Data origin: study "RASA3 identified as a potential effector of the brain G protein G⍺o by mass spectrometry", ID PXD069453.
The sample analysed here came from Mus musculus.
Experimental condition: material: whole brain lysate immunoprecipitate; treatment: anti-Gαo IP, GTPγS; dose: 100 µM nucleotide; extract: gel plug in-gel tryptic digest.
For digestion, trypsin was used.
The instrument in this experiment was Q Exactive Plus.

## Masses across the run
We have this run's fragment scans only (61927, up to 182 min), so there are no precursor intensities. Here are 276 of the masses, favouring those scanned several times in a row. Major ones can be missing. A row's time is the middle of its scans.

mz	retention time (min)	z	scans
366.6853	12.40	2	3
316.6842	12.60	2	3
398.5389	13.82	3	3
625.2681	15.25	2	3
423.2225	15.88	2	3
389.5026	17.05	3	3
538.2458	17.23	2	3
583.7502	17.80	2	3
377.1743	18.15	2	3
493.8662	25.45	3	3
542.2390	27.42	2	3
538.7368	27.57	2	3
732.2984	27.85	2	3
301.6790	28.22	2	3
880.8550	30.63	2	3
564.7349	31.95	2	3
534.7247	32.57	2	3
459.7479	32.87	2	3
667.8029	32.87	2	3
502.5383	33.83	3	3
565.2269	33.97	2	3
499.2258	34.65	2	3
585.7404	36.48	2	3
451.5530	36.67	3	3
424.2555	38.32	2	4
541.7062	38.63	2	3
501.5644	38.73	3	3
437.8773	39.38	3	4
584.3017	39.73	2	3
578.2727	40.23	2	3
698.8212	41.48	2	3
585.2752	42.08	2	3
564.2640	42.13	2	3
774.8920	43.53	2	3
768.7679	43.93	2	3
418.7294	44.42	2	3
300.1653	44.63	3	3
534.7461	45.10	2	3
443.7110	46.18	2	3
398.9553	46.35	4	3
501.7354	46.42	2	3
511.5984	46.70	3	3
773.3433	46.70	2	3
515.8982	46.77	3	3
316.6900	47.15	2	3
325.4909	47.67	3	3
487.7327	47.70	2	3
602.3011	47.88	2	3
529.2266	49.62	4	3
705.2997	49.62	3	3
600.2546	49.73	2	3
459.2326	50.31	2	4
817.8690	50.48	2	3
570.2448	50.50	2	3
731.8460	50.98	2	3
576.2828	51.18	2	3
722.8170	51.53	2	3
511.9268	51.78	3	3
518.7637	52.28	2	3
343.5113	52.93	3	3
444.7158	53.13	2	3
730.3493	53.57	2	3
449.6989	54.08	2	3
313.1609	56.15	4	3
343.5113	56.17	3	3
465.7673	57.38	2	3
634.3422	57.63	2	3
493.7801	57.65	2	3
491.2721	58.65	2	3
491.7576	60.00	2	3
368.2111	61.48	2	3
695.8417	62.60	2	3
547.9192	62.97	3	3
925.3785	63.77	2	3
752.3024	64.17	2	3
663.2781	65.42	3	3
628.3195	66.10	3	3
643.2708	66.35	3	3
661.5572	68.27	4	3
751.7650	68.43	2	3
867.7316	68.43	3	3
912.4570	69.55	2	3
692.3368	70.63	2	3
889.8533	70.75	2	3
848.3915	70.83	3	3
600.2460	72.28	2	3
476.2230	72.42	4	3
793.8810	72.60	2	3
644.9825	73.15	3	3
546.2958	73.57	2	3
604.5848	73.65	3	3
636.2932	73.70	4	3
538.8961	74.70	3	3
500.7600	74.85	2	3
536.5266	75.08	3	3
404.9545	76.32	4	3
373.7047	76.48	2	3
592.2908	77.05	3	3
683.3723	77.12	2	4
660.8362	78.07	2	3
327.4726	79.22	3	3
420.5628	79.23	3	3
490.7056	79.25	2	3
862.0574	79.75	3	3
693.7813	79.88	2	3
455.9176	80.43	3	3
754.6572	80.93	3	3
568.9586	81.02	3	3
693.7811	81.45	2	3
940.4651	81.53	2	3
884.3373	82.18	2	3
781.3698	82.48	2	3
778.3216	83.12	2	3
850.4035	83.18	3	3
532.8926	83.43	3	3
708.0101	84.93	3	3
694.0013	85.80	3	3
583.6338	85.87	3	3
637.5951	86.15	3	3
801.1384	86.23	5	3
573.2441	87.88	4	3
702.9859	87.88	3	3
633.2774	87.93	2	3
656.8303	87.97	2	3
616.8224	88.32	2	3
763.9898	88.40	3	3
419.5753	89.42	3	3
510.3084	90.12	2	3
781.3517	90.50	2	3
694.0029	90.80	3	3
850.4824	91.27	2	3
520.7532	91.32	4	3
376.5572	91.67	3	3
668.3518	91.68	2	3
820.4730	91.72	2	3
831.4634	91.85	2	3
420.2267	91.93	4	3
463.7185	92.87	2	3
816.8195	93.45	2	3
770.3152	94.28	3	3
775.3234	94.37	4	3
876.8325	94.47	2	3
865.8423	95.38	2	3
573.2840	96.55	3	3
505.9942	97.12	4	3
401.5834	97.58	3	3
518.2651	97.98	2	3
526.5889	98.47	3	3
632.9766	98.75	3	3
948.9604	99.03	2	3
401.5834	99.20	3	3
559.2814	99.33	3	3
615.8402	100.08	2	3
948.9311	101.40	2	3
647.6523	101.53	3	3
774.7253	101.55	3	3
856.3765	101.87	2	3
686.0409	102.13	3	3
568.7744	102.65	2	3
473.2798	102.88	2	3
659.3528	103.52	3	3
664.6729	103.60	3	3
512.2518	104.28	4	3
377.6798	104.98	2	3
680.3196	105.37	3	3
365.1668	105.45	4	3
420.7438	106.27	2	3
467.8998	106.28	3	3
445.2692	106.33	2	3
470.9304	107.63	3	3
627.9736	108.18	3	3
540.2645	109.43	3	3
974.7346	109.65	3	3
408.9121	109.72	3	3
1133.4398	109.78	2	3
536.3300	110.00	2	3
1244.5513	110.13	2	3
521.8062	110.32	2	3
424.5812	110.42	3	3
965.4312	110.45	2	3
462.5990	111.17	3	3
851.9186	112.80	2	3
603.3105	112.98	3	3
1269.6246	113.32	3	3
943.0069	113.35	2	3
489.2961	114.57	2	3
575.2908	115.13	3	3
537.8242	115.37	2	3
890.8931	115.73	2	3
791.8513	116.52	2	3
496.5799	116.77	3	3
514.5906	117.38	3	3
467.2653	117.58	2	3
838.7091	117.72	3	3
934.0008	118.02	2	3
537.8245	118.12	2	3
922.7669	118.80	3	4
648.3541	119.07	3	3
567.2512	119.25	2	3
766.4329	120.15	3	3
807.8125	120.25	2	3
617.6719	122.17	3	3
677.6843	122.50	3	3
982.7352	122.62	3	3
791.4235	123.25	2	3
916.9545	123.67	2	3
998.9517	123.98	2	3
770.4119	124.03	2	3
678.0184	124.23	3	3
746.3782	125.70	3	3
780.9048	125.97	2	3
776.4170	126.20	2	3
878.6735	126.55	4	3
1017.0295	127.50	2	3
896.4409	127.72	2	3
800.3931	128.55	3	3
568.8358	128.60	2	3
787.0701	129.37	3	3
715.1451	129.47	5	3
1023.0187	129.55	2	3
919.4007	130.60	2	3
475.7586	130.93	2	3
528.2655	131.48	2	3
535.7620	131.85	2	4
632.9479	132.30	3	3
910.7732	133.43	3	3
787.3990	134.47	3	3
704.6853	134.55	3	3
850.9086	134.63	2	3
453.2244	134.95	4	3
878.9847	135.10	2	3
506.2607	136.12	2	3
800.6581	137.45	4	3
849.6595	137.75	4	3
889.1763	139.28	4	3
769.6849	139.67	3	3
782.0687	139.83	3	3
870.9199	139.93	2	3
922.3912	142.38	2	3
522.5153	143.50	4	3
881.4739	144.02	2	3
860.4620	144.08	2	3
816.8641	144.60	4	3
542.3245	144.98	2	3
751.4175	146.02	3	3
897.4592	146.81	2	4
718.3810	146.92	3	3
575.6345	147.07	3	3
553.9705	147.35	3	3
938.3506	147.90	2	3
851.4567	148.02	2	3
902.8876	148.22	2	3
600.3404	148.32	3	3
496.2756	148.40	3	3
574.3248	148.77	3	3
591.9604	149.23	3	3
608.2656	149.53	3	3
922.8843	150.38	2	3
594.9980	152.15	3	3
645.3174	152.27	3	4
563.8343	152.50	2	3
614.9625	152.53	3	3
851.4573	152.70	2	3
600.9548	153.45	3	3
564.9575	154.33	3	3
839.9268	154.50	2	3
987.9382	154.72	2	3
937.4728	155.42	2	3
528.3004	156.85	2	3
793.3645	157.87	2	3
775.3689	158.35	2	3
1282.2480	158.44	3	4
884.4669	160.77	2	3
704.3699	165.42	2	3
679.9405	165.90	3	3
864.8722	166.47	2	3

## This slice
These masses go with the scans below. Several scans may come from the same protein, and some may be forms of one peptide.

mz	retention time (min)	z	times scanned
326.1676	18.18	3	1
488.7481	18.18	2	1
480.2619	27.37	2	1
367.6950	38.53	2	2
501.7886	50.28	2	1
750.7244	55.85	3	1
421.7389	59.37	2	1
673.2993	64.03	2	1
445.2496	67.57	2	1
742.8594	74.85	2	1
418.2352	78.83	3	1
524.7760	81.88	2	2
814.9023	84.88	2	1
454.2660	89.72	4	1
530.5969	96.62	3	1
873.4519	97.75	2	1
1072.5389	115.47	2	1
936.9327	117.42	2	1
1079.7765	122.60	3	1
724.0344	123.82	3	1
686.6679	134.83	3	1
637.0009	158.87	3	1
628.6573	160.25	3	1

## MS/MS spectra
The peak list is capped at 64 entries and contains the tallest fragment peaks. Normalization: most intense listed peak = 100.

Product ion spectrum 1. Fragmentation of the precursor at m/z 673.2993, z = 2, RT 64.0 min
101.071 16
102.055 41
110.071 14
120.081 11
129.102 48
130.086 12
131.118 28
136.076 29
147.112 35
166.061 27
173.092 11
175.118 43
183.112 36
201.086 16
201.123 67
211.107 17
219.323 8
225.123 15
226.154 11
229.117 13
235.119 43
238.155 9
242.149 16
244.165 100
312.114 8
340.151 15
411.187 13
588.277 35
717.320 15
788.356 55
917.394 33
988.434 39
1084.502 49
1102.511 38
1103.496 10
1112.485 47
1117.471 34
Best candidate: EVEAEAESYYR 99%
Source protein: Phospholipid phosphatase-related protein type 3 (Plppr3, Q7TPB0)
Identified fragments:
101.071 16 ?
102.055 41 a1
110.071 14 ?
120.081 11 ?
129.102 48 ?
130.086 12 ?
131.118 28 ?
136.076 29 imm. Y
147.112 35 ?
166.061 27 ?
173.092 11 int(EA-CO)
175.118 43 y1
183.112 36 ?
201.086 16 int(EA)
201.123 67 a2
211.107 17 b2-H2O
219.323 8 ?
225.123 15 ?
226.154 11 ?
229.117 13 b2
235.119 43 ?
238.155 9 ?
242.149 16 ?
244.165 100 ?
312.114 8 ?
340.151 15 b3-H2O
411.187 13 b4-H2O
588.277 35 y4
717.320 15 y5
788.356 55 y6
917.394 33 y7
988.434 39 y8
1084.502 49 ?
1102.511 38 ?
1103.496 10 ?
1112.485 47 ?
1117.471 34 y9

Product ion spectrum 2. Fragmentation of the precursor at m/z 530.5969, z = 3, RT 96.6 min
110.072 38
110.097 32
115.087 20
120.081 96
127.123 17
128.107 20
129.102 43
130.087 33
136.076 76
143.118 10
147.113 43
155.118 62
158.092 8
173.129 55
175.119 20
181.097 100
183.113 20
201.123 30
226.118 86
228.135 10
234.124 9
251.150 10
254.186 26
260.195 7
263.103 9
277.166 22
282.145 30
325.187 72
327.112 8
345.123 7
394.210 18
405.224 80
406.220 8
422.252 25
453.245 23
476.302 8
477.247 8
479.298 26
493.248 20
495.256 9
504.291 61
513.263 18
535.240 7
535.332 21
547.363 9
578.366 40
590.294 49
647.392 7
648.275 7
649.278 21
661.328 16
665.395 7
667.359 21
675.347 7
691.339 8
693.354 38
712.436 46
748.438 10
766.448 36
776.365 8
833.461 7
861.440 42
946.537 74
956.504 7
Best candidate: [+26.0157]-LHQVYFDAPSC[+57.0215]VK 85%; alternatively something else 15%
Source protein: Synaptophysin (Syp, Q62277)
Identified fragments:
110.072 38 imm. H
110.097 32 ?
115.087 20 ?
120.081 96 imm. F
127.123 17 ?
128.107 20 ?
129.102 43 y1-H2O
130.087 33 y1-NH3
136.076 76 imm. Y
143.118 10 ?
147.113 43 y1
155.118 62 ?
158.092 8 ?
173.129 55 ?
175.119 20 ?
181.097 100 ?
183.113 20 ?
201.123 30 ?
226.118 86 ?
228.135 10 ?
234.124 9 ?
251.150 10 ?
254.186 26 ?
260.195 7 ?
263.103 9 ?
277.166 22 b2
282.145 30 ?
325.187 72 ?
327.112 8 int(PSC[+57.0215]-H2O)
345.123 7 int(PSC[+57.0215])
394.210 18 ?
405.224 80 b3
406.220 8 ?
422.252 25 ?
453.245 23 ?
476.302 8 ?
477.247 8 ?
479.298 26 ?
493.248 20 y4
495.256 9 ?
504.291 61 b4
513.263 18 ?
535.240 7 y9-NH3 2+
535.332 21 ?
547.363 9 ?
578.366 40 ?
590.294 49 y5
647.392 7 ?
648.275 7 ?
649.278 21 ?
661.328 16 y6
665.395 7 ?
667.359 21 b5
675.347 7 ?
691.339 8 ?
693.354 38 ?
712.436 46 ?
748.438 10 ?
766.448 36 ?
776.365 8 y7
833.461 7 ?
861.440 42 ?
946.537 74 ?
956.504 7 ?

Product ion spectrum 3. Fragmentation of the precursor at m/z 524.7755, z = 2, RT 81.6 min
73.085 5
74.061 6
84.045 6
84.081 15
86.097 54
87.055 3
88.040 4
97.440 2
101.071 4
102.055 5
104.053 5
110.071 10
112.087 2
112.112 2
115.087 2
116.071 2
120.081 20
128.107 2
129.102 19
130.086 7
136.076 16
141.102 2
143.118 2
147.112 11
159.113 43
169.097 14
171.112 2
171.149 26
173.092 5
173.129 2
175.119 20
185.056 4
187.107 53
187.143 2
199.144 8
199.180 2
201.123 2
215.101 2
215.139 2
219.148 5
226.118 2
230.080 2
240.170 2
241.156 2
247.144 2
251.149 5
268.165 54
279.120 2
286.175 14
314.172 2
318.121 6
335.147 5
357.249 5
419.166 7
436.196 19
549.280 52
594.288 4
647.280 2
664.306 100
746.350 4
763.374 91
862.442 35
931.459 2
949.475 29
Best candidate: no reliable match

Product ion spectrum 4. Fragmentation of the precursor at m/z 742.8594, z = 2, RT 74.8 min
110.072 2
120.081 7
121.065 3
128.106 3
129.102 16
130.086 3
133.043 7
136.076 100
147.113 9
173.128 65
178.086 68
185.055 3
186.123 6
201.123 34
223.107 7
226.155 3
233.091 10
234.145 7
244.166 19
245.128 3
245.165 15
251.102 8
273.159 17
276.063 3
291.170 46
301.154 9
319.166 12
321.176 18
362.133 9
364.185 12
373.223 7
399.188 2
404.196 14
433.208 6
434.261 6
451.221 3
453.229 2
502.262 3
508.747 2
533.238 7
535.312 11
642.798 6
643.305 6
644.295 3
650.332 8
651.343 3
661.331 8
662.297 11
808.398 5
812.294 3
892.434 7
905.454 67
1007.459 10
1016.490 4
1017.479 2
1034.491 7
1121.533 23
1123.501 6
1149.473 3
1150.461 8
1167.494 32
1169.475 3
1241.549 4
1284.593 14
Best candidate: SLYSEPFKEC[+57.0215]PK 99%
Source protein: Microtubule-associated protein 6 (Map6, Q7TSJ2)
Identified fragments:
110.072 2 ?
120.081 7 imm. F
121.065 3 ?
128.106 3 ?
129.102 16 y1-H2O
130.086 3 y1-NH3
133.043 7 imm. C(cam)
136.076 100 imm. Y
147.113 9 y1
173.128 65 a2
178.086 68 ?
185.055 3 ?
186.123 6 ?
201.123 34 b2
223.107 7 int(YS-CO)
226.155 3 y2-H2O
233.091 10 int(YS-H2O)
234.145 7 ?
244.166 19 y2
245.128 3 int(PF)
245.165 15 ?
251.102 8 int(YS)
273.159 17 ?
276.063 3 ?
291.170 46 ?
301.154 9 ?
319.166 12 ?
321.176 18 ?
362.133 9 ?
364.185 12 b3
373.223 7 int(PFK)
399.188 2 ?
404.196 14 y3
433.208 6 b4-H2O
434.261 6 ?
451.221 3 b4
453.229 2 y7 2+
502.262 3 int(EPFK)
508.747 2 y8-H2O 2+
533.238 7 y4
535.312 11 ?
642.798 6 y10 2+
643.305 6 y10 2+ M+1
644.295 3 ?
650.332 8 ?
651.343 3 ?
661.331 8 y5
662.297 11 int(PFKEC[+57.0215])
808.398 5 y6
812.294 3 ?
892.434 7 ?
905.454 67 y7
1007.459 10 ?
1016.490 4 y8-H2O
1017.479 2 y8-NH3
1034.491 7 y8
1121.533 23 y9
1123.501 6 ?
1149.473 3 ?
1150.461 8 ?
1167.494 32 ?
1169.475 3 ?
1241.549 4 b10
1284.593 14 y10

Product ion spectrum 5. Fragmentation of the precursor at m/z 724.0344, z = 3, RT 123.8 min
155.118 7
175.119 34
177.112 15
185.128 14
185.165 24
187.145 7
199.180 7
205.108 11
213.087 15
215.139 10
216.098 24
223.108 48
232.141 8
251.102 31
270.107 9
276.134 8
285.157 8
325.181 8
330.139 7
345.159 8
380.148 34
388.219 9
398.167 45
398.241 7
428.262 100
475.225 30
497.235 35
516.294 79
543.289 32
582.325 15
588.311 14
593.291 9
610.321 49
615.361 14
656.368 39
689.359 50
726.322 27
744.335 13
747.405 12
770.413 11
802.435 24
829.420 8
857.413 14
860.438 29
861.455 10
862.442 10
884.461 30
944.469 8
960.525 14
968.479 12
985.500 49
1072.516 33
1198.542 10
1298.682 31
Best candidate: [+26.0157]-KAC[+57.0215]ADATLSQITNNIDPVGR 85%; alternatively something else 15%
Source protein: Guanine nucleotide-binding protein G(I)/G(S)/G(T) subunit beta-1 (Gnb1, P62874)
Identified fragments:
155.118 7 b1
175.119 34 y1
177.112 15 ?
185.128 14 ?
185.165 24 ?
187.145 7 ?
199.180 7 ?
205.108 11 ?
213.087 15 ?
215.139 10 ?
216.098 24 ?
223.108 48 ?
232.141 8 y2
251.102 31 ?
270.107 9 ?
276.134 8 ?
285.157 8 ?
325.181 8 ?
330.139 7 int(TNN)
345.159 8 ?
380.148 34 ?
388.219 9 ?
398.167 45 ?
398.241 7 ?
428.262 100 y4
475.225 30 ?
497.235 35 ?
516.294 79 ?
543.289 32 y5
582.325 15 ?
588.311 14 ?
593.291 9 b11 2+
610.321 49 ?
615.361 14 ?
656.368 39 y6
689.359 50 ?
726.322 27 b7-H2O
744.335 13 b7
747.405 12 ?
770.413 11 y7
802.435 24 ?
829.420 8 a8
857.413 14 b8
860.438 29 ?
861.455 10 ?
862.442 10 ?
884.461 30 y8
944.469 8 b9
960.525 14 ?
968.479 12 y9-NH3
985.500 49 y9
1072.516 33 b10
1198.542 10 ?
1298.682 31 ?

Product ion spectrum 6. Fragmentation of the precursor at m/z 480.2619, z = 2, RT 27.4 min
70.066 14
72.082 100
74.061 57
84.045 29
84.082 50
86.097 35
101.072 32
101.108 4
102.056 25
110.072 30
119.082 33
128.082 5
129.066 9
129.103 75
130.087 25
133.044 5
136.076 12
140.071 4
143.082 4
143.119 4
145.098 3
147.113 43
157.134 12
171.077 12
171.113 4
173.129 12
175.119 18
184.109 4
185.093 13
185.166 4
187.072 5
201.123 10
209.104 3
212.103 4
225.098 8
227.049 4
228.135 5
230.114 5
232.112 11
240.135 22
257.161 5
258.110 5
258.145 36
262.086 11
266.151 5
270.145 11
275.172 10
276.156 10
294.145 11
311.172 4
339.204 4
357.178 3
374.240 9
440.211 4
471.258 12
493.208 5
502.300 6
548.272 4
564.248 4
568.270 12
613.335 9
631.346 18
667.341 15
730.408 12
Best candidate: QTVEQVQK 99%
Source protein: PHD finger protein 24 (Phf24, Q80TL4)
Identified fragments:
70.066 14 ?
72.082 100 imm. V
74.061 57 imm. T
84.045 29 imm. E-H2O
84.082 50 imm. K-NH3
86.097 35 ?
101.072 32 a1
101.108 4 imm. K
102.056 25 imm. E
110.072 30 ?
119.082 33 ?
128.082 5 ?
129.066 9 ?
129.103 75 y1-H2O
130.087 25 y1-NH3
133.044 5 ?
136.076 12 ?
140.071 4 ?
143.082 4 ?
143.119 4 ?
145.098 3 ?
147.113 43 y1
157.134 12 ?
171.077 12 ?
171.113 4 ?
173.129 12 ?
175.119 18 ?
184.109 4 ?
185.093 13 ?
185.166 4 ?
187.072 5 ?
201.123 10 ?
209.104 3 ?
212.103 4 b2-H2O
225.098 8 ?
227.049 4 ?
228.135 5 ?
230.114 5 b2
232.112 11 ?
240.135 22 ?
257.161 5 y2-H2O
258.110 5 ?
258.145 36 y2-NH3
262.086 11 ?
266.151 5 ?
270.145 11 ?
275.172 10 y2
276.156 10 ?
294.145 11 ?
311.172 4 b3-H2O
339.204 4 ?
357.178 3 int(VEQ)
374.240 9 y3
440.211 4 b4-H2O
471.258 12 p-H2O 2+
493.208 5 ?
502.300 6 y4
548.272 4 ?
564.248 4 ?
568.270 12 b5-H2O
613.335 9 y5-H2O
631.346 18 y5
667.341 15 b6-H2O
730.408 12 y6

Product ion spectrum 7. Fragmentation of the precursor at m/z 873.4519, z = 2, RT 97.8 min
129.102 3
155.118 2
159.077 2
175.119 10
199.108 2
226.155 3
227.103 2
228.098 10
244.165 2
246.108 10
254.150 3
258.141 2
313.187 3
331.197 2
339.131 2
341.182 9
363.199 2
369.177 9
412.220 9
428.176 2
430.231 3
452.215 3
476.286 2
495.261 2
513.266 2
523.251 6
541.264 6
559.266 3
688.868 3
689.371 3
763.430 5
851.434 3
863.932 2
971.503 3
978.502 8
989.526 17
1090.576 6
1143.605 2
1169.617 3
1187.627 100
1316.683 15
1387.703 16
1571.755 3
Best candidate: TGSIAEPTPESSILSTR 99%
Source protein: Calmin (Clmn, Q8C5W0)
Identified fragments:
129.102 3 ?
155.118 2 ?
159.077 2 b2
175.119 10 y1
199.108 2 int(PT)
226.155 3 ?
227.103 2 int(EP)
228.098 10 b3-H2O
244.165 2 ?
246.108 10 b3
254.150 3 ?
258.141 2 ?
313.187 3 ?
331.197 2 ?
339.131 2 ?
341.182 9 b4-H2O
363.199 2 y3
369.177 9 ?
412.220 9 b5-H2O
428.176 2 ?
430.231 3 b5
452.215 3 ?
476.286 2 y4
495.261 2 y9 2+
513.266 2 ?
523.251 6 ?
541.264 6 b6-H2O
559.266 3 b6
688.868 3 ?
689.371 3 ?
763.430 5 y7
851.434 3 ?
863.932 2 ?
971.503 3 y9-H2O
978.502 8 ?
989.526 17 y9
1090.576 6 y10
1143.605 2 ?
1169.617 3 y11-H2O
1187.627 100 y11
1316.683 15 y12
1387.703 16 y13
1571.755 3 ?

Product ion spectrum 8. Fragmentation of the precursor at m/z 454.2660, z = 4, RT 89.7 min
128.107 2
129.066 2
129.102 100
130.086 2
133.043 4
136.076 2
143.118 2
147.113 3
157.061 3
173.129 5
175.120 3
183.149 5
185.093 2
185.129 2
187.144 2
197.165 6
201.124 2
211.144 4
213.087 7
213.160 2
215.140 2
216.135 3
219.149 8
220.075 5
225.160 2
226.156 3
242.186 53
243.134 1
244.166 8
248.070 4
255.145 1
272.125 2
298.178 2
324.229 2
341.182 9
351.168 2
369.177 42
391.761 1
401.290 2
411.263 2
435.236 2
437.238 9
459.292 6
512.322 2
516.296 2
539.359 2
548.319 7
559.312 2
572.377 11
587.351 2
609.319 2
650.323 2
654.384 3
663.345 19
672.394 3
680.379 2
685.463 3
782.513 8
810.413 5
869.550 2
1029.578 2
Best candidate: IKELTSIC[+57.0215]SPIISKPK 99%
Source protein: Heat shock 70 kDa protein 4 (Hspa4, Q61316)
Identified fragments:
128.107 2 ?
129.066 2 ?
129.102 100 y1-H2O
130.086 2 y1-NH3
133.043 4 imm. C(cam)
136.076 2 ?
143.118 2 ?
147.113 3 y1
157.061 3 ?
173.129 5 ?
175.120 3 ?
183.149 5 ?
185.093 2 ?
185.129 2 ?
187.144 2 ?
197.165 6 ?
201.124 2 ?
211.144 4 ?
213.087 7 ?
213.160 2 ?
215.140 2 ?
216.135 3 ?
219.149 8 ?
220.075 5 ?
225.160 2 b2-NH3
226.156 3 y2-H2O
242.186 53 b2
243.134 1 ?
244.166 8 y2
248.070 4 ?
255.145 1 ?
272.125 2 ?
298.178 2 int(SPI)
324.229 2 int(PII)
341.182 9 ?
351.168 2 ?
369.177 42 ?
391.761 1 y7 2+
401.290 2 ?
411.263 2 int(SPII)
435.236 2 ?
437.238 9 ?
459.292 6 y4
512.322 2 ?
516.296 2 ?
539.359 2 int(PIISK)
548.319 7 ?
559.312 2 ?
572.377 11 y5
587.351 2 ?
609.319 2 ?
650.323 2 ?
654.384 3 b6-H2O
663.345 19 ?
672.394 3 b6
680.379 2 ?
685.463 3 y6
782.513 8 y7
810.413 5 ?
869.550 2 y8
1029.578 2 y9

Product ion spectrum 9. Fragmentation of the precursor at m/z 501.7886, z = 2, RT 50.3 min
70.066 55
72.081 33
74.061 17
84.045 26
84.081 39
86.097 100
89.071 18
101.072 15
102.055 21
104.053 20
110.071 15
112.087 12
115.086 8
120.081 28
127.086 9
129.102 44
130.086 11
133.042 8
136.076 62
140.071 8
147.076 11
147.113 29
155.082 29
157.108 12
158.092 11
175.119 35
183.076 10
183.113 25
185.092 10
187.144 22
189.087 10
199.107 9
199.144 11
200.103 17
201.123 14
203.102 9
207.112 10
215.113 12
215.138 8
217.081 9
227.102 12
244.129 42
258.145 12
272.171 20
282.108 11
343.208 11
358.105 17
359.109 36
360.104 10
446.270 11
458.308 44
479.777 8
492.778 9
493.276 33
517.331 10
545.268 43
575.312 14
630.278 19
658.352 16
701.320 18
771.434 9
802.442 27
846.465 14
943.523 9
Best candidate: RTATDLIGR 99%
Source protein: WD repeat-containing protein 7 (Wdr7, Q920I9)
Identified fragments:
70.066 55 ?
72.081 33 ?
74.061 17 imm. T
84.045 26 ?
84.081 39 ?
86.097 100 imm. L/I
89.071 18 ?
101.072 15 ?
102.055 21 ?
104.053 20 ?
110.071 15 ?
112.087 12 imm. R-NH3
115.086 8 ?
120.081 28 ?
127.086 9 ?
129.102 44 ?
130.086 11 ?
133.042 8 ?
136.076 62 ?
140.071 8 ?
147.076 11 ?
147.113 29 ?
155.082 29 ?
157.108 12 y1-H2O
158.092 11 y1-NH3
175.119 35 y1
183.076 10 ?
183.113 25 ?
185.092 10 ?
187.144 22 ?
189.087 10 ?
199.107 9 ?
199.144 11 ?
200.103 17 ?
201.123 14 ?
203.102 9 ?
207.112 10 b4-NH3 2+
215.113 12 y2-NH3
215.138 8 ?
217.081 9 ?
227.102 12 ?
244.129 42 ?
258.145 12 ?
272.171 20 ?
282.108 11 ?
343.208 11 ?
358.105 17 ?
359.109 36 ?
360.104 10 ?
446.270 11 ?
458.308 44 y4
479.777 8 ?
492.778 9 p-H2O 2+
493.276 33 p-NH3 2+
517.331 10 ?
545.268 43 b5
575.312 14 ?
630.278 19 ?
658.352 16 b6
701.320 18 ?
771.434 9 b7
802.442 27 ?
846.465 14 y8
943.523 9 ?

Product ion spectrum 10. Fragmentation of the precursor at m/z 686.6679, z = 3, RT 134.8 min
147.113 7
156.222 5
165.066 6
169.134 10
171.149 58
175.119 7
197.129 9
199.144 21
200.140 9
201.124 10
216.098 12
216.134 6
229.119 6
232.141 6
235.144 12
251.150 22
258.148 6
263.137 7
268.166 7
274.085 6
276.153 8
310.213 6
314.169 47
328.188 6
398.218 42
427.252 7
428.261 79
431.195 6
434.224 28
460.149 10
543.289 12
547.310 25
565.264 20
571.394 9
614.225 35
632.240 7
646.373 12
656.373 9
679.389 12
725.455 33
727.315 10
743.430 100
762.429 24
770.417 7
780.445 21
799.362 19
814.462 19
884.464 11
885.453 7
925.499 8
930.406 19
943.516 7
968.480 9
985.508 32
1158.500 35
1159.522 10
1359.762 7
Against scan 5, the neutral mass is about 112.10 Da lighter. The peaks in common include that scan's y1, y2, y4, y5, y6, y7, y8 and y9. Shifted by that mass: that scan's b7 to 632.240 (b6 here).
Best candidate: [+42.0106]-AC[+57.0215]ADATLSQITNNIDPVGR 85%; alternatively something else 15%
Source protein: Guanine nucleotide-binding protein G(I)/G(S)/G(T) subunit beta-1 (Gnb1, P62874)
Identified fragments:
147.113 7 ?
156.222 5 ?
165.066 6 ?
169.134 10 ?
171.149 58 ?
175.119 7 y1
197.129 9 ?
199.144 21 ?
200.140 9 ?
201.124 10 ?
216.098 12 ?
216.134 6 ?
229.119 6 ?
232.141 6 y2
235.144 12 ?
251.150 22 ?
258.148 6 ?
263.137 7 ?
268.166 7 ?
274.085 6 b2
276.153 8 ?
310.213 6 ?
314.169 47 ?
328.188 6 ?
398.218 42 ?
427.252 7 ?
428.261 79 y4
431.195 6 ?
434.224 28 y8-NH3 2+
460.149 10 b4
543.289 12 y5
547.310 25 ?
565.264 20 ?
571.394 9 ?
614.225 35 b6-H2O
632.240 7 b6
646.373 12 ?
656.373 9 y6
679.389 12 ?
725.455 33 ?
727.315 10 b7-H2O
743.430 100 ?
762.429 24 ?
770.417 7 y7
780.445 21 ?
799.362 19 ?
814.462 19 ?
884.464 11 y8
885.453 7 ?
925.499 8 ?
930.406 19 ?
943.516 7 ?
968.480 9 y9-NH3
985.508 32 y9
1158.500 35 ?
1159.522 10 ?
1359.762 7 ?

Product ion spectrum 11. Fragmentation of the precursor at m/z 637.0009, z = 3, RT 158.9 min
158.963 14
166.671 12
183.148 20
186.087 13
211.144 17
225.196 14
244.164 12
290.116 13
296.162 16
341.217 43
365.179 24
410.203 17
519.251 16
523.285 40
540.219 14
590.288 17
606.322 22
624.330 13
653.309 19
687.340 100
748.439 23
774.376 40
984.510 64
Best candidate: [-17.0265]-QLANITMGLPLSPAADSAR 99%
Source protein: WD repeat-containing protein 7 (Wdr7, Q920I9)
Identified fragments:
158.963 14 ?
166.671 12 ?
183.148 20 int(LP-CO)
186.087 13 int(AN)
211.144 17 int(LP)
225.196 14 ?
244.164 12 ?
290.116 13 int(TMG)
296.162 16 b3
341.217 43 ?
365.179 24 ?
410.203 17 b4
519.251 16 y5
523.285 40 b5
540.219 14 ?
590.288 17 y6
606.322 22 b6-H2O
624.330 13 b6
653.309 19 ?
687.340 100 y7
748.439 23 ?
774.376 40 y8
984.510 64 y10
Probable second peptide in the scan: C[+57.0215]PAPNLLGGPSVFIFPPK [z=3] - y2 244.164, y3 341.217, b5 540.219, b6 653.309, y6 748.439

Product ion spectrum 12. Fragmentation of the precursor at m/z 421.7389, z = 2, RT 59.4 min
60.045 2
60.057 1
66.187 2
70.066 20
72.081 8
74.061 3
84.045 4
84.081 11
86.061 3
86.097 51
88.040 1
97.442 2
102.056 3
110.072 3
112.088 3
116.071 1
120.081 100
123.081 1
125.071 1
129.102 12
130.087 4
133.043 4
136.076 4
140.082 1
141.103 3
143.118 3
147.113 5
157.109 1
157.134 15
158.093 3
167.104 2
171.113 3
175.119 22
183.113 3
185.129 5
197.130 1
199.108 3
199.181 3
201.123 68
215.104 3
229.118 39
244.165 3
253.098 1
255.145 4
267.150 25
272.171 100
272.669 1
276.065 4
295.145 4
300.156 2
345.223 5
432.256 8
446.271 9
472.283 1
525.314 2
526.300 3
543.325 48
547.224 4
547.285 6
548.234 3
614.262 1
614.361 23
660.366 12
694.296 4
Best candidate: DLAPTGIR 99%
Source protein: 3-hydroxyacyl-CoA dehydrogenase type-2 (Hsd17b10, A2AFQ2)
Identified fragments:
60.045 2 ?
60.057 1 ?
66.187 2 ?
70.066 20 imm. P
72.081 8 ?
74.061 3 imm. T
84.045 4 ?
84.081 11 ?
86.061 3 ?
86.097 51 imm. L/I
88.040 1 a1
97.442 2 ?
102.056 3 ?
110.072 3 ?
112.088 3 imm. R-NH3
116.071 1 ?
120.081 100 ?
123.081 1 ?
125.071 1 ?
129.102 12 ?
130.087 4 ?
133.043 4 ?
136.076 4 ?
140.082 1 ?
141.103 3 ?
143.118 3 int(GI-CO)
147.113 5 ?
157.109 1 y1-H2O
157.134 15 int(LA-CO)
158.093 3 y1-NH3
167.104 2 ?
171.113 3 int(GI)
175.119 22 y1
183.113 3 ?
185.129 5 int(LA)
197.130 1 ?
199.108 3 int(PT)
199.181 3 ?
201.123 68 a2
215.104 3 ?
229.118 39 b2
244.165 3 ?
253.098 1 ?
255.145 4 ?
267.150 25 ?
272.171 100 ?
272.669 1 ?
276.065 4 ?
295.145 4 ?
300.156 2 b3
345.223 5 y3
432.256 8 ?
446.271 9 y4
472.283 1 ?
525.314 2 y5-H2O
526.300 3 y5-NH3
543.325 48 y5
547.224 4 ?
547.285 6 ?
548.234 3 ?
614.262 1 ?
614.361 23 y6
660.366 12 ?
694.296 4 ?

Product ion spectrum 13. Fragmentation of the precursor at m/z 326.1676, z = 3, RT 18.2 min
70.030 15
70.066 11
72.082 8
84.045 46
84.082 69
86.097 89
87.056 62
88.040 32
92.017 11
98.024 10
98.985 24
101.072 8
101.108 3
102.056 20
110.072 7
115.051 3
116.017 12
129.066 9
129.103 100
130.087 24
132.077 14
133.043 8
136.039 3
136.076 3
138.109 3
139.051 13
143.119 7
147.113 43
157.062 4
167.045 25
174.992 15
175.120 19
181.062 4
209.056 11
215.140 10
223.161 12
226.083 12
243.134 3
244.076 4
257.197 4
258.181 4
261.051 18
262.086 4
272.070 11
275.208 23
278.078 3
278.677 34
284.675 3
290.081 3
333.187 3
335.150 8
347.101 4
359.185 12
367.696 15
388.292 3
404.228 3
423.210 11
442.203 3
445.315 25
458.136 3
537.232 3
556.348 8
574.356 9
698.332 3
Best candidate: NQC[+57.0215]EGIKK 99%
Source protein: Exportin-1 (Xpo1, Q6P5F9)
Identified fragments:
70.030 15 ?
70.066 11 ?
72.082 8 ?
84.045 46 imm. E-H2O
84.082 69 imm. K-NH3
86.097 89 imm. L/I
87.056 62 a1
88.040 32 ?
92.017 11 ?
98.024 10 ?
98.985 24 ?
101.072 8 imm. Q
101.108 3 imm. K
102.056 20 imm. E
110.072 7 ?
115.051 3 ?
116.017 12 ?
129.066 9 ?
129.103 100 y1-H2O
130.087 24 y1-NH3
132.077 14 ?
133.043 8 imm. C(cam)
136.039 3 ?
136.076 3 ?
138.109 3 y2 2+
139.051 13 ?
143.119 7 ?
147.113 43 y1
157.062 4 ?
167.045 25 ?
174.992 15 ?
175.120 19 ?
181.062 4 ?
209.056 11 ?
215.140 10 ?
223.161 12 y4 2+
226.083 12 b2-NH3
243.134 3 ?
244.076 4 ?
257.197 4 y2-H2O
258.181 4 y2-NH3
261.051 18 ?
262.086 4 ?
272.070 11 ?
275.208 23 y2
278.078 3 ?
278.677 34 y5-H2O 2+
284.675 3 ?
290.081 3 ?
333.187 3 ?
335.150 8 ?
347.101 4 int(C[+57.0215]EG)
359.185 12 y6-NH3 2+
367.696 15 y6 2+
388.292 3 y3
404.228 3 ?
423.210 11 y7-NH3 2+
442.203 3 ?
445.315 25 y4
458.136 3 ?
537.232 3 ?
556.348 8 y5-H2O
574.356 9 y5
698.332 3 ?

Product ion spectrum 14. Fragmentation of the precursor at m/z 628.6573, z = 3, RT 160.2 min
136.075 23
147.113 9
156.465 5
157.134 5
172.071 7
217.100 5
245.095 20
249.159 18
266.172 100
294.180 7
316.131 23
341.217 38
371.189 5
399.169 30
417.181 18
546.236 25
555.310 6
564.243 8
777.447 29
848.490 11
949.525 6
Best candidate: [+42.0106]-MAATFIGNSTAIQELFK 85%; alternatively something else 15%
Source protein: Tubulin beta-4A chain (Tubb4a, Q9D6F9)
Identified fragments:
136.075 23 ?
147.113 9 y1
156.465 5 ?
157.134 5 ?
172.071 7 int(GN)
217.100 5 a2
245.095 20 b2
249.159 18 ?
266.172 100 ?
294.180 7 y2
316.131 23 b3
341.217 38 ?
371.189 5 int(IQE)
399.169 30 b4-H2O
417.181 18 b4
546.236 25 b5-H2O
555.310 6 ?
564.243 8 b5
777.447 29 y6
848.490 11 y7
949.525 6 y8

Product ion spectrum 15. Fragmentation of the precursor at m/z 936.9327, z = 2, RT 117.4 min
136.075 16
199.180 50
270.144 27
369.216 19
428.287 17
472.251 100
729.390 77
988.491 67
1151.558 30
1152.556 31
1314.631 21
Best candidate: ILGDC[+57.0215]YYC[+57.0215]VSGLPEAR 90%
Source protein: Adenylate cyclase type 5 (Adcy5, P84309) (or a close relative)
Identified fragments:
136.075 16 imm. Y
199.180 50 a2
270.144 27 ?
369.216 19 ?
428.287 17 ?
472.251 100 y4
729.390 77 y7
988.491 67 y9
1151.558 30 y10
1152.556 31 y10 M+1
1314.631 21 y11

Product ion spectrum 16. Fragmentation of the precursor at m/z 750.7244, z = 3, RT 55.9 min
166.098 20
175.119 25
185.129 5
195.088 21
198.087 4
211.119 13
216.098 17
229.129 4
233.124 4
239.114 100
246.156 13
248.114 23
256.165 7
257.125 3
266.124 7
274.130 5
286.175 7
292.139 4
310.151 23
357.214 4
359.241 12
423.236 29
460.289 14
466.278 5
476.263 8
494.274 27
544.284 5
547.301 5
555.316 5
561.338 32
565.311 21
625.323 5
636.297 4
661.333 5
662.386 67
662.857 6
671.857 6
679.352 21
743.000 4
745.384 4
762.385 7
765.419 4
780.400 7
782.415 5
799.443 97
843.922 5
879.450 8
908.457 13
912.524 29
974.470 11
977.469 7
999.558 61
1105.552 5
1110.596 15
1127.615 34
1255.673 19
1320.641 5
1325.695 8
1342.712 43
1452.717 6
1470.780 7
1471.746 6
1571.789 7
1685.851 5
Best candidate: HTALAANTQSQQSIHTTTLAR 99%
Source protein: WD repeat-containing protein 7 (Wdr7, Q920I9)
Identified fragments:
166.098 20 ?
175.119 25 y1
185.129 5 int(AL)
195.088 21 ?
198.087 4 int(NT-H2O)
211.119 13 a2
216.098 17 int(NT)
229.129 4 y2-NH3
233.124 4 ?
239.114 100 b2
246.156 13 y2
248.114 23 ?
256.165 7 int(ALA)
257.125 3 int(QQ)
266.124 7 ?
274.130 5 ?
286.175 7 int(TAL)
292.139 4 b3-H2O
310.151 23 b3
357.214 4 int(TALA)
359.241 12 y3
423.236 29 b4
460.289 14 y4
466.278 5 a5
476.263 8 b5-H2O
494.274 27 b5
544.284 5 ?
547.301 5 b6-H2O
555.316 5 ?
561.338 32 y5
565.311 21 b6
625.323 5 ?
636.297 4 ?
661.333 5 ?
662.386 67 y6
662.857 6 y12-H2O 2+
671.857 6 y12 2+
679.352 21 b7
743.000 4 ?
745.384 4 ?
762.385 7 b8-H2O
765.419 4 ?
780.400 7 b8
782.415 5 y7-NH3
799.443 97 y7
843.922 5 ?
879.450 8 ?
908.457 13 b9
912.524 29 y8
974.470 11 ?
977.469 7 b10-H2O
999.558 61 y9
1105.552 5 b11-H2O
1110.596 15 y10-NH3
1127.615 34 y10
1255.673 19 y11
1320.641 5 b13-H2O
1325.695 8 y12-NH3
1342.712 43 y12
1452.717 6 ?
1470.780 7 y13
1471.746 6 ?
1571.789 7 ?
1685.851 5 y15

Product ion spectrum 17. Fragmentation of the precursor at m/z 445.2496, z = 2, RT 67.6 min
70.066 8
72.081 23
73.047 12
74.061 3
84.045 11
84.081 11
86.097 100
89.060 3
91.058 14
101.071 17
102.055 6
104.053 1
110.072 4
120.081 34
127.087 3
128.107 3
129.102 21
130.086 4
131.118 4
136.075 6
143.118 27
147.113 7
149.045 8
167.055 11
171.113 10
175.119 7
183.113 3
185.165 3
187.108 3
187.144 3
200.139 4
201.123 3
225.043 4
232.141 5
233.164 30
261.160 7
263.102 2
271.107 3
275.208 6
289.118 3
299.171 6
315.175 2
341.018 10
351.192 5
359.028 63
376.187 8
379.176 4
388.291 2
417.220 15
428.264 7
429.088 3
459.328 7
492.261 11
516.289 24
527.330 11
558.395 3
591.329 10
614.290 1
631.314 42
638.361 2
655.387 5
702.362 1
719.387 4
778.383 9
Best candidate: GLQVLM[+15.9949]GR 99%
Source protein: Cytoplasmic FMR1-interacting protein 2 (Cyfip2, Q5SQX6) (or a close relative)
Identified fragments:
70.066 8 ?
72.081 23 imm. V
73.047 12 ?
74.061 3 ?
84.045 11 imm. Q-NH3
84.081 11 ?
86.097 100 imm. L/I
89.060 3 ?
91.058 14 ?
101.071 17 imm. Q
102.055 6 ?
104.053 1 imm. M
110.072 4 ?
120.081 34 ?
127.087 3 ?
128.107 3 ?
129.102 21 ?
130.086 4 ?
131.118 4 ?
136.075 6 ?
143.118 27 a2
147.113 7 ?
149.045 8 ?
167.055 11 ?
171.113 10 b2
175.119 7 y1
183.113 3 ?
185.165 3 ?
187.108 3 ?
187.144 3 ?
200.139 4 ?
201.123 3 ?
225.043 4 ?
232.141 5 y2
233.164 30 ?
261.160 7 ?
263.102 2 ?
271.107 3 ?
275.208 6 ?
289.118 3 ?
299.171 6 b3
315.175 2 y3-CH4SO
341.018 10 ?
351.192 5 ?
359.028 63 ?
376.187 8 ?
379.176 4 y3
388.291 2 ?
417.220 15 int(VLM[+15.9949]G)
428.264 7 y4-CH4SO
429.088 3 ?
459.328 7 ?
492.261 11 y4
516.289 24 ?
527.330 11 y5-CH4SO
558.395 3 ?
591.329 10 y5
614.290 1 ?
631.314 42 ?
638.361 2 ?
655.387 5 y6-CH4SO
702.362 1 y6-NH3
719.387 4 y6
778.383 9 ?

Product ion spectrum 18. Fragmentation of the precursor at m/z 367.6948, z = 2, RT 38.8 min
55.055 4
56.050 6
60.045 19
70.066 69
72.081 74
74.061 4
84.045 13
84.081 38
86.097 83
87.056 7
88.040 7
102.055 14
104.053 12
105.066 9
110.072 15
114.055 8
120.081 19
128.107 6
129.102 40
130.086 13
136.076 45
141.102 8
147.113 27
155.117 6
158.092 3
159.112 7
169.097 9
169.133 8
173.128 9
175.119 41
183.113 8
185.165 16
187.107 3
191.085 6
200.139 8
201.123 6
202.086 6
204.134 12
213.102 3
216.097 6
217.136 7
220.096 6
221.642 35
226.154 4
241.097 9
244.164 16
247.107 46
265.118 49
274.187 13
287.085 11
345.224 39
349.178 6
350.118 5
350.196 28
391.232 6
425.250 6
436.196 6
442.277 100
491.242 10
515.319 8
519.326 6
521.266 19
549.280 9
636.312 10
Best candidate: no reliable match

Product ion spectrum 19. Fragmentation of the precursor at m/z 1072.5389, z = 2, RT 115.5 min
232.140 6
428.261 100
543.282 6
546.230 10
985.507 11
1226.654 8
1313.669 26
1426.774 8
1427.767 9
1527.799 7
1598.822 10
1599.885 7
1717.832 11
Against scan 5, this peptide measures about 26.02 Da lighter. Recurring here: that scan's y2, y4, y5 and y9.
Best candidate: KAC[+57.0215]ADATLSQITNNIDPVGR 90%
Source protein: Guanine nucleotide-binding protein G(I)/G(S)/G(T) subunit beta-1 (Gnb1, P62874)
Identified fragments:
232.140 6 y2
428.261 100 y4
543.282 6 y5
546.230 10 b5
985.507 11 y9
1226.654 8 y11
1313.669 26 y12
1426.774 8 y13
1427.767 9 y13 M+1
1527.799 7 y14
1598.822 10 y15
1599.885 7 ?
1717.832 11 ?

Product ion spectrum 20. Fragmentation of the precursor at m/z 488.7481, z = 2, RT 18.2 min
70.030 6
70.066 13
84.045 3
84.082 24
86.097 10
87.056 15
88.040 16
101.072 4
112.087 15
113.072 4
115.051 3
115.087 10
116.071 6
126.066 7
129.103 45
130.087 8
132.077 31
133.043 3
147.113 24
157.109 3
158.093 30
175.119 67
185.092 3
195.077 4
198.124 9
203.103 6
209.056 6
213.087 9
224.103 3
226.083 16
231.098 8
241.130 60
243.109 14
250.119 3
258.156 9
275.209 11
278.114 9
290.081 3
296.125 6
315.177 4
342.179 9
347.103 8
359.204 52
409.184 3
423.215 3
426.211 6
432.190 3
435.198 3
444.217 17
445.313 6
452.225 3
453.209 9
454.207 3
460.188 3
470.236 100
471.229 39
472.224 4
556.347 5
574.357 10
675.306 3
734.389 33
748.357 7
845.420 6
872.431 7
Same neutral mass as scan 13, in a different charge state and at about the same time. The peaks in common include that scan's y1, y2, y4 and y5.
Best candidate: NQC[+57.0215]EGIKK 99%
Source protein: Exportin-1 (Xpo1, Q6P5F9)
Identified fragments:
70.030 6 ?
70.066 13 ?
84.045 3 imm. E-H2O
84.082 24 imm. K-NH3
86.097 10 imm. L/I
87.056 15 a1
88.040 16 ?
101.072 4 imm. Q
112.087 15 ?
113.072 4 ?
115.051 3 ?
115.087 10 ?
116.071 6 ?
126.066 7 ?
129.103 45 y1-H2O
130.087 8 y1-NH3
132.077 31 ?
133.043 3 imm. C(cam)
147.113 24 y1
157.109 3 ?
158.093 30 ?
175.119 67 ?
185.092 3 ?
195.077 4 ?
198.124 9 ?
203.103 6 ?
209.056 6 ?
213.087 9 ?
224.103 3 ?
226.083 16 b2-NH3
231.098 8 ?
241.130 60 ?
243.109 14 b2
250.119 3 ?
258.156 9 ?
275.209 11 y2
278.114 9 ?
290.081 3 ?
296.125 6 ?
315.177 4 ?
342.179 9 ?
347.103 8 ?
359.204 52 ?
409.184 3 ?
423.215 3 y7-NH3 2+
426.211 6 ?
432.190 3 ?
435.198 3 ?
444.217 17 ?
445.313 6 y4
452.225 3 ?
453.209 9 ?
454.207 3 ?
460.188 3 ?
470.236 100 ?
471.229 39 ?
472.224 4 ?
556.347 5 y5-H2O
574.357 10 y5
675.306 3 ?
734.389 33 y6
748.357 7 ?
845.420 6 y7-NH3
872.431 7 ?

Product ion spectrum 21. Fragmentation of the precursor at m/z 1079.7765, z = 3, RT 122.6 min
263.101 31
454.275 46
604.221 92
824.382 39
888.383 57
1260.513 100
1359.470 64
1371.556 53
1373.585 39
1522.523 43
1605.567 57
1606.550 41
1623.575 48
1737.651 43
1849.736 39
Best candidate: [-17.0265]-QEFDTMEDHAGDYTLLQDQEGDM[+15.9949]DHGLK 90%
Source protein: Microtubule-associated protein tau (Mapt, P10637)
Identified fragments:
263.101 31 int(FD)
454.275 46 y4
604.221 92 b5
824.382 39 y8-CH4SO
888.383 57 y8
1260.513 100 y11
1359.470 64 b12
1371.556 53 y12-NH3
1373.585 39 ?
1522.523 43 b13
1605.567 57 b14-H2O
1606.550 41 b14-NH3
1623.575 48 b14
1737.651 43 ?
1849.736 39 b16

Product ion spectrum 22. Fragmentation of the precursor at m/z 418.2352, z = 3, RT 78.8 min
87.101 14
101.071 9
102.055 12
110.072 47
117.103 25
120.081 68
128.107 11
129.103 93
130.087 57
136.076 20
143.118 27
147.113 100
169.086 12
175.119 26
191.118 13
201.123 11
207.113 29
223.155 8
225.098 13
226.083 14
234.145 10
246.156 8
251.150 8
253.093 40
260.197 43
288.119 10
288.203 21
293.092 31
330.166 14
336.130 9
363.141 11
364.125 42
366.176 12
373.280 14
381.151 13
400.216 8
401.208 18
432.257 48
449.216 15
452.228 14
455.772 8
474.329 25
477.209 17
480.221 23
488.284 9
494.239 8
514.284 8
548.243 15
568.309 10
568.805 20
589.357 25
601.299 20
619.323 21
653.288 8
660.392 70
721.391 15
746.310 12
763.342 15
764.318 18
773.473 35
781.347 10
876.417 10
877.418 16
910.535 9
Best candidate: VQDHIASELLK 99%
Source protein: Microtubule-associated protein 6 (Map6, Q7TSJ2)
Identified fragments:
87.101 14 ?
101.071 9 imm. Q
102.055 12 imm. E
110.072 47 imm. H
117.103 25 ?
120.081 68 ?
128.107 11 ?
129.103 93 y1-H2O
130.087 57 y1-NH3
136.076 20 ?
143.118 27 ?
147.113 100 y1
169.086 12 ?
175.119 26 ?
191.118 13 ?
201.123 11 ?
207.113 29 ?
223.155 8 ?
225.098 13 ?
226.083 14 ?
234.145 10 ?
246.156 8 ?
251.150 8 ?
253.093 40 ?
260.197 43 y2
288.119 10 int(ASE)
288.203 21 ?
293.092 31 ?
330.166 14 int(SEL)
336.130 9 ?
363.141 11 ?
364.125 42 ?
366.176 12 int(DHI)
373.280 14 y3
381.151 13 int(QDH)
400.216 8 ?
401.208 18 ?
432.257 48 ?
449.216 15 ?
452.228 14 a4
455.772 8 y8 2+
474.329 25 ?
477.209 17 ?
480.221 23 b4
488.284 9 ?
494.239 8 int(QDHI)
514.284 8 ?
548.243 15 ?
568.309 10 y10-H2O 2+
568.805 20 y10-NH3 2+
589.357 25 y5
601.299 20 ?
619.323 21 ?
653.288 8 ?
660.392 70 y6
721.391 15 ?
746.310 12 ?
763.342 15 ?
764.318 18 ?
773.473 35 y7
781.347 10 ?
876.417 10 ?
877.418 16 ?
910.535 9 y8

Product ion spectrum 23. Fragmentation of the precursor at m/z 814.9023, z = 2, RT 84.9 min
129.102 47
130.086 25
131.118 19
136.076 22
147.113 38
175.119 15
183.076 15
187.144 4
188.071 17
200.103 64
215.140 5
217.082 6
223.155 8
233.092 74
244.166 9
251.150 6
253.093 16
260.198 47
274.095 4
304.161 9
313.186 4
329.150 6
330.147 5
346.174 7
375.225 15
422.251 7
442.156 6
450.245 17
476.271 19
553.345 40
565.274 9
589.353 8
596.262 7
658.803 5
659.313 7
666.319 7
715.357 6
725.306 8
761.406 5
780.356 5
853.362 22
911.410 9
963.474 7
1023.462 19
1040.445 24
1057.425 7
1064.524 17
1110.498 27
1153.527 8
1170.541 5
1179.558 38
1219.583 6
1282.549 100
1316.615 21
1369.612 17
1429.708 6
Best candidate: AQLHDTNMELTDLK 99%
Source protein: Protein phosphatase 1 regulatory subunit 12A (Ppp1r12a, Q9DBR7)
Identified fragments:
129.102 47 y1-H2O
130.086 25 y1-NH3
131.118 19 ?
136.076 22 ?
147.113 38 y1
175.119 15 ?
183.076 15 b2-NH3
187.144 4 int(LT-CO)
188.071 17 ?
200.103 64 b2
215.140 5 int(LT)
217.082 6 int(DT)
223.155 8 int(LH-CO)
233.092 74 ?
244.166 9 ?
251.150 6 int(LH)
253.093 16 int(HD)
260.198 47 y2
274.095 4 ?
304.161 9 ?
313.186 4 b3
329.150 6 ?
330.147 5 ?
346.174 7 ?
375.225 15 y3
422.251 7 a4
442.156 6 ?
450.245 17 b4
476.271 19 y4
553.345 40 ?
565.274 9 b5
589.353 8 y5
596.262 7 ?
658.803 5 y11 2+
659.313 7 ?
666.319 7 b6
715.357 6 y12 2+
725.306 8 ?
761.406 5 ?
780.356 5 b7
853.362 22 ?
911.410 9 b8
963.474 7 y8
1023.462 19 ?
1040.445 24 b9
1057.425 7 ?
1064.524 17 y9
1110.498 27 ?
1153.527 8 b10
1170.541 5 ?
1179.558 38 y10
1219.583 6 ?
1282.549 100 ?
1316.615 21 y11
1369.612 17 b12
1429.708 6 y12

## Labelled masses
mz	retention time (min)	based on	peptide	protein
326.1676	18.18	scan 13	NQC[+57.0215]EGIKK	Xpo1
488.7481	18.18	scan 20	NQC[+57.0215]EGIKK	Xpo1
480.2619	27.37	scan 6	QTVEQVQK	Phf24
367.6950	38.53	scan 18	no label	-
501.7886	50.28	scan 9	RTATDLIGR	Wdr7
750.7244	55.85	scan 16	HTALAANTQSQQSIHTTTLAR	Wdr7
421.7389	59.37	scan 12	DLAPTGIR	Hsd17b10
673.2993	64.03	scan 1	EVEAEAESYYR	Plppr3
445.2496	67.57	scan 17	GLQVLM[+15.9949]GR	Cyfip2 (or a close relative)
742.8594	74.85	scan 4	SLYSEPFKEC[+57.0215]PK	Map6
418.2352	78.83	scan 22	VQDHIASELLK	Map6
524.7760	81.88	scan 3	no label	-
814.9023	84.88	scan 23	AQLHDTNMELTDLK	Ppp1r12a
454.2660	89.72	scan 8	IKELTSIC[+57.0215]SPIISKPK	Hspa4
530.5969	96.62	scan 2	[+26.0157]-LHQVYFDAPSC[+57.0215]VK	Syp
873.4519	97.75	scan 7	TGSIAEPTPESSILSTR	Clmn
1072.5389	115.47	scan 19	KAC[+57.0215]ADATLSQITNNIDPVGR	Gnb1
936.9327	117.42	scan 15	ILGDC[+57.0215]YYC[+57.0215]VSGLPEAR	Adcy5 (or a close relative)
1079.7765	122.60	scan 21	[-17.0265]-QEFDTMEDHAGDYTLLQDQEGDM[+15.9949]DHGLK	Mapt
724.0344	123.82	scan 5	[+26.0157]-KAC[+57.0215]ADATLSQITNNIDPVGR	Gnb1
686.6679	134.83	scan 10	[+42.0106]-AC[+57.0215]ADATLSQITNNIDPVGR	Gnb1
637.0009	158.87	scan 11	[-17.0265]-QLANITMGLPLSPAADSAR	Wdr7
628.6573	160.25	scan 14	[+42.0106]-MAATFIGNSTAIQELFK	Tubb4a

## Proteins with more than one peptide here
- Scans 4 and 22: 2 peptides of Microtubule-associated protein 6 (Map6, Q7TSJ2). These scans cover residues 491-502 and 663-673 of its 906 residues.
- Scans 5, 10 and 19: 2 peptides of Guanine nucleotide-binding protein G(I)/G(S)/G(T) subunit beta-1 (Gnb1, P62874). These scans cover residues 23-42 of its 340 residues.
- Scans 9, 11 and 16: 3 peptides of WD repeat-containing protein 7 (Wdr7, Q920I9). These scans cover residues 1198-1206, 1234-1252 and 1280-1300 of its 1489 residues.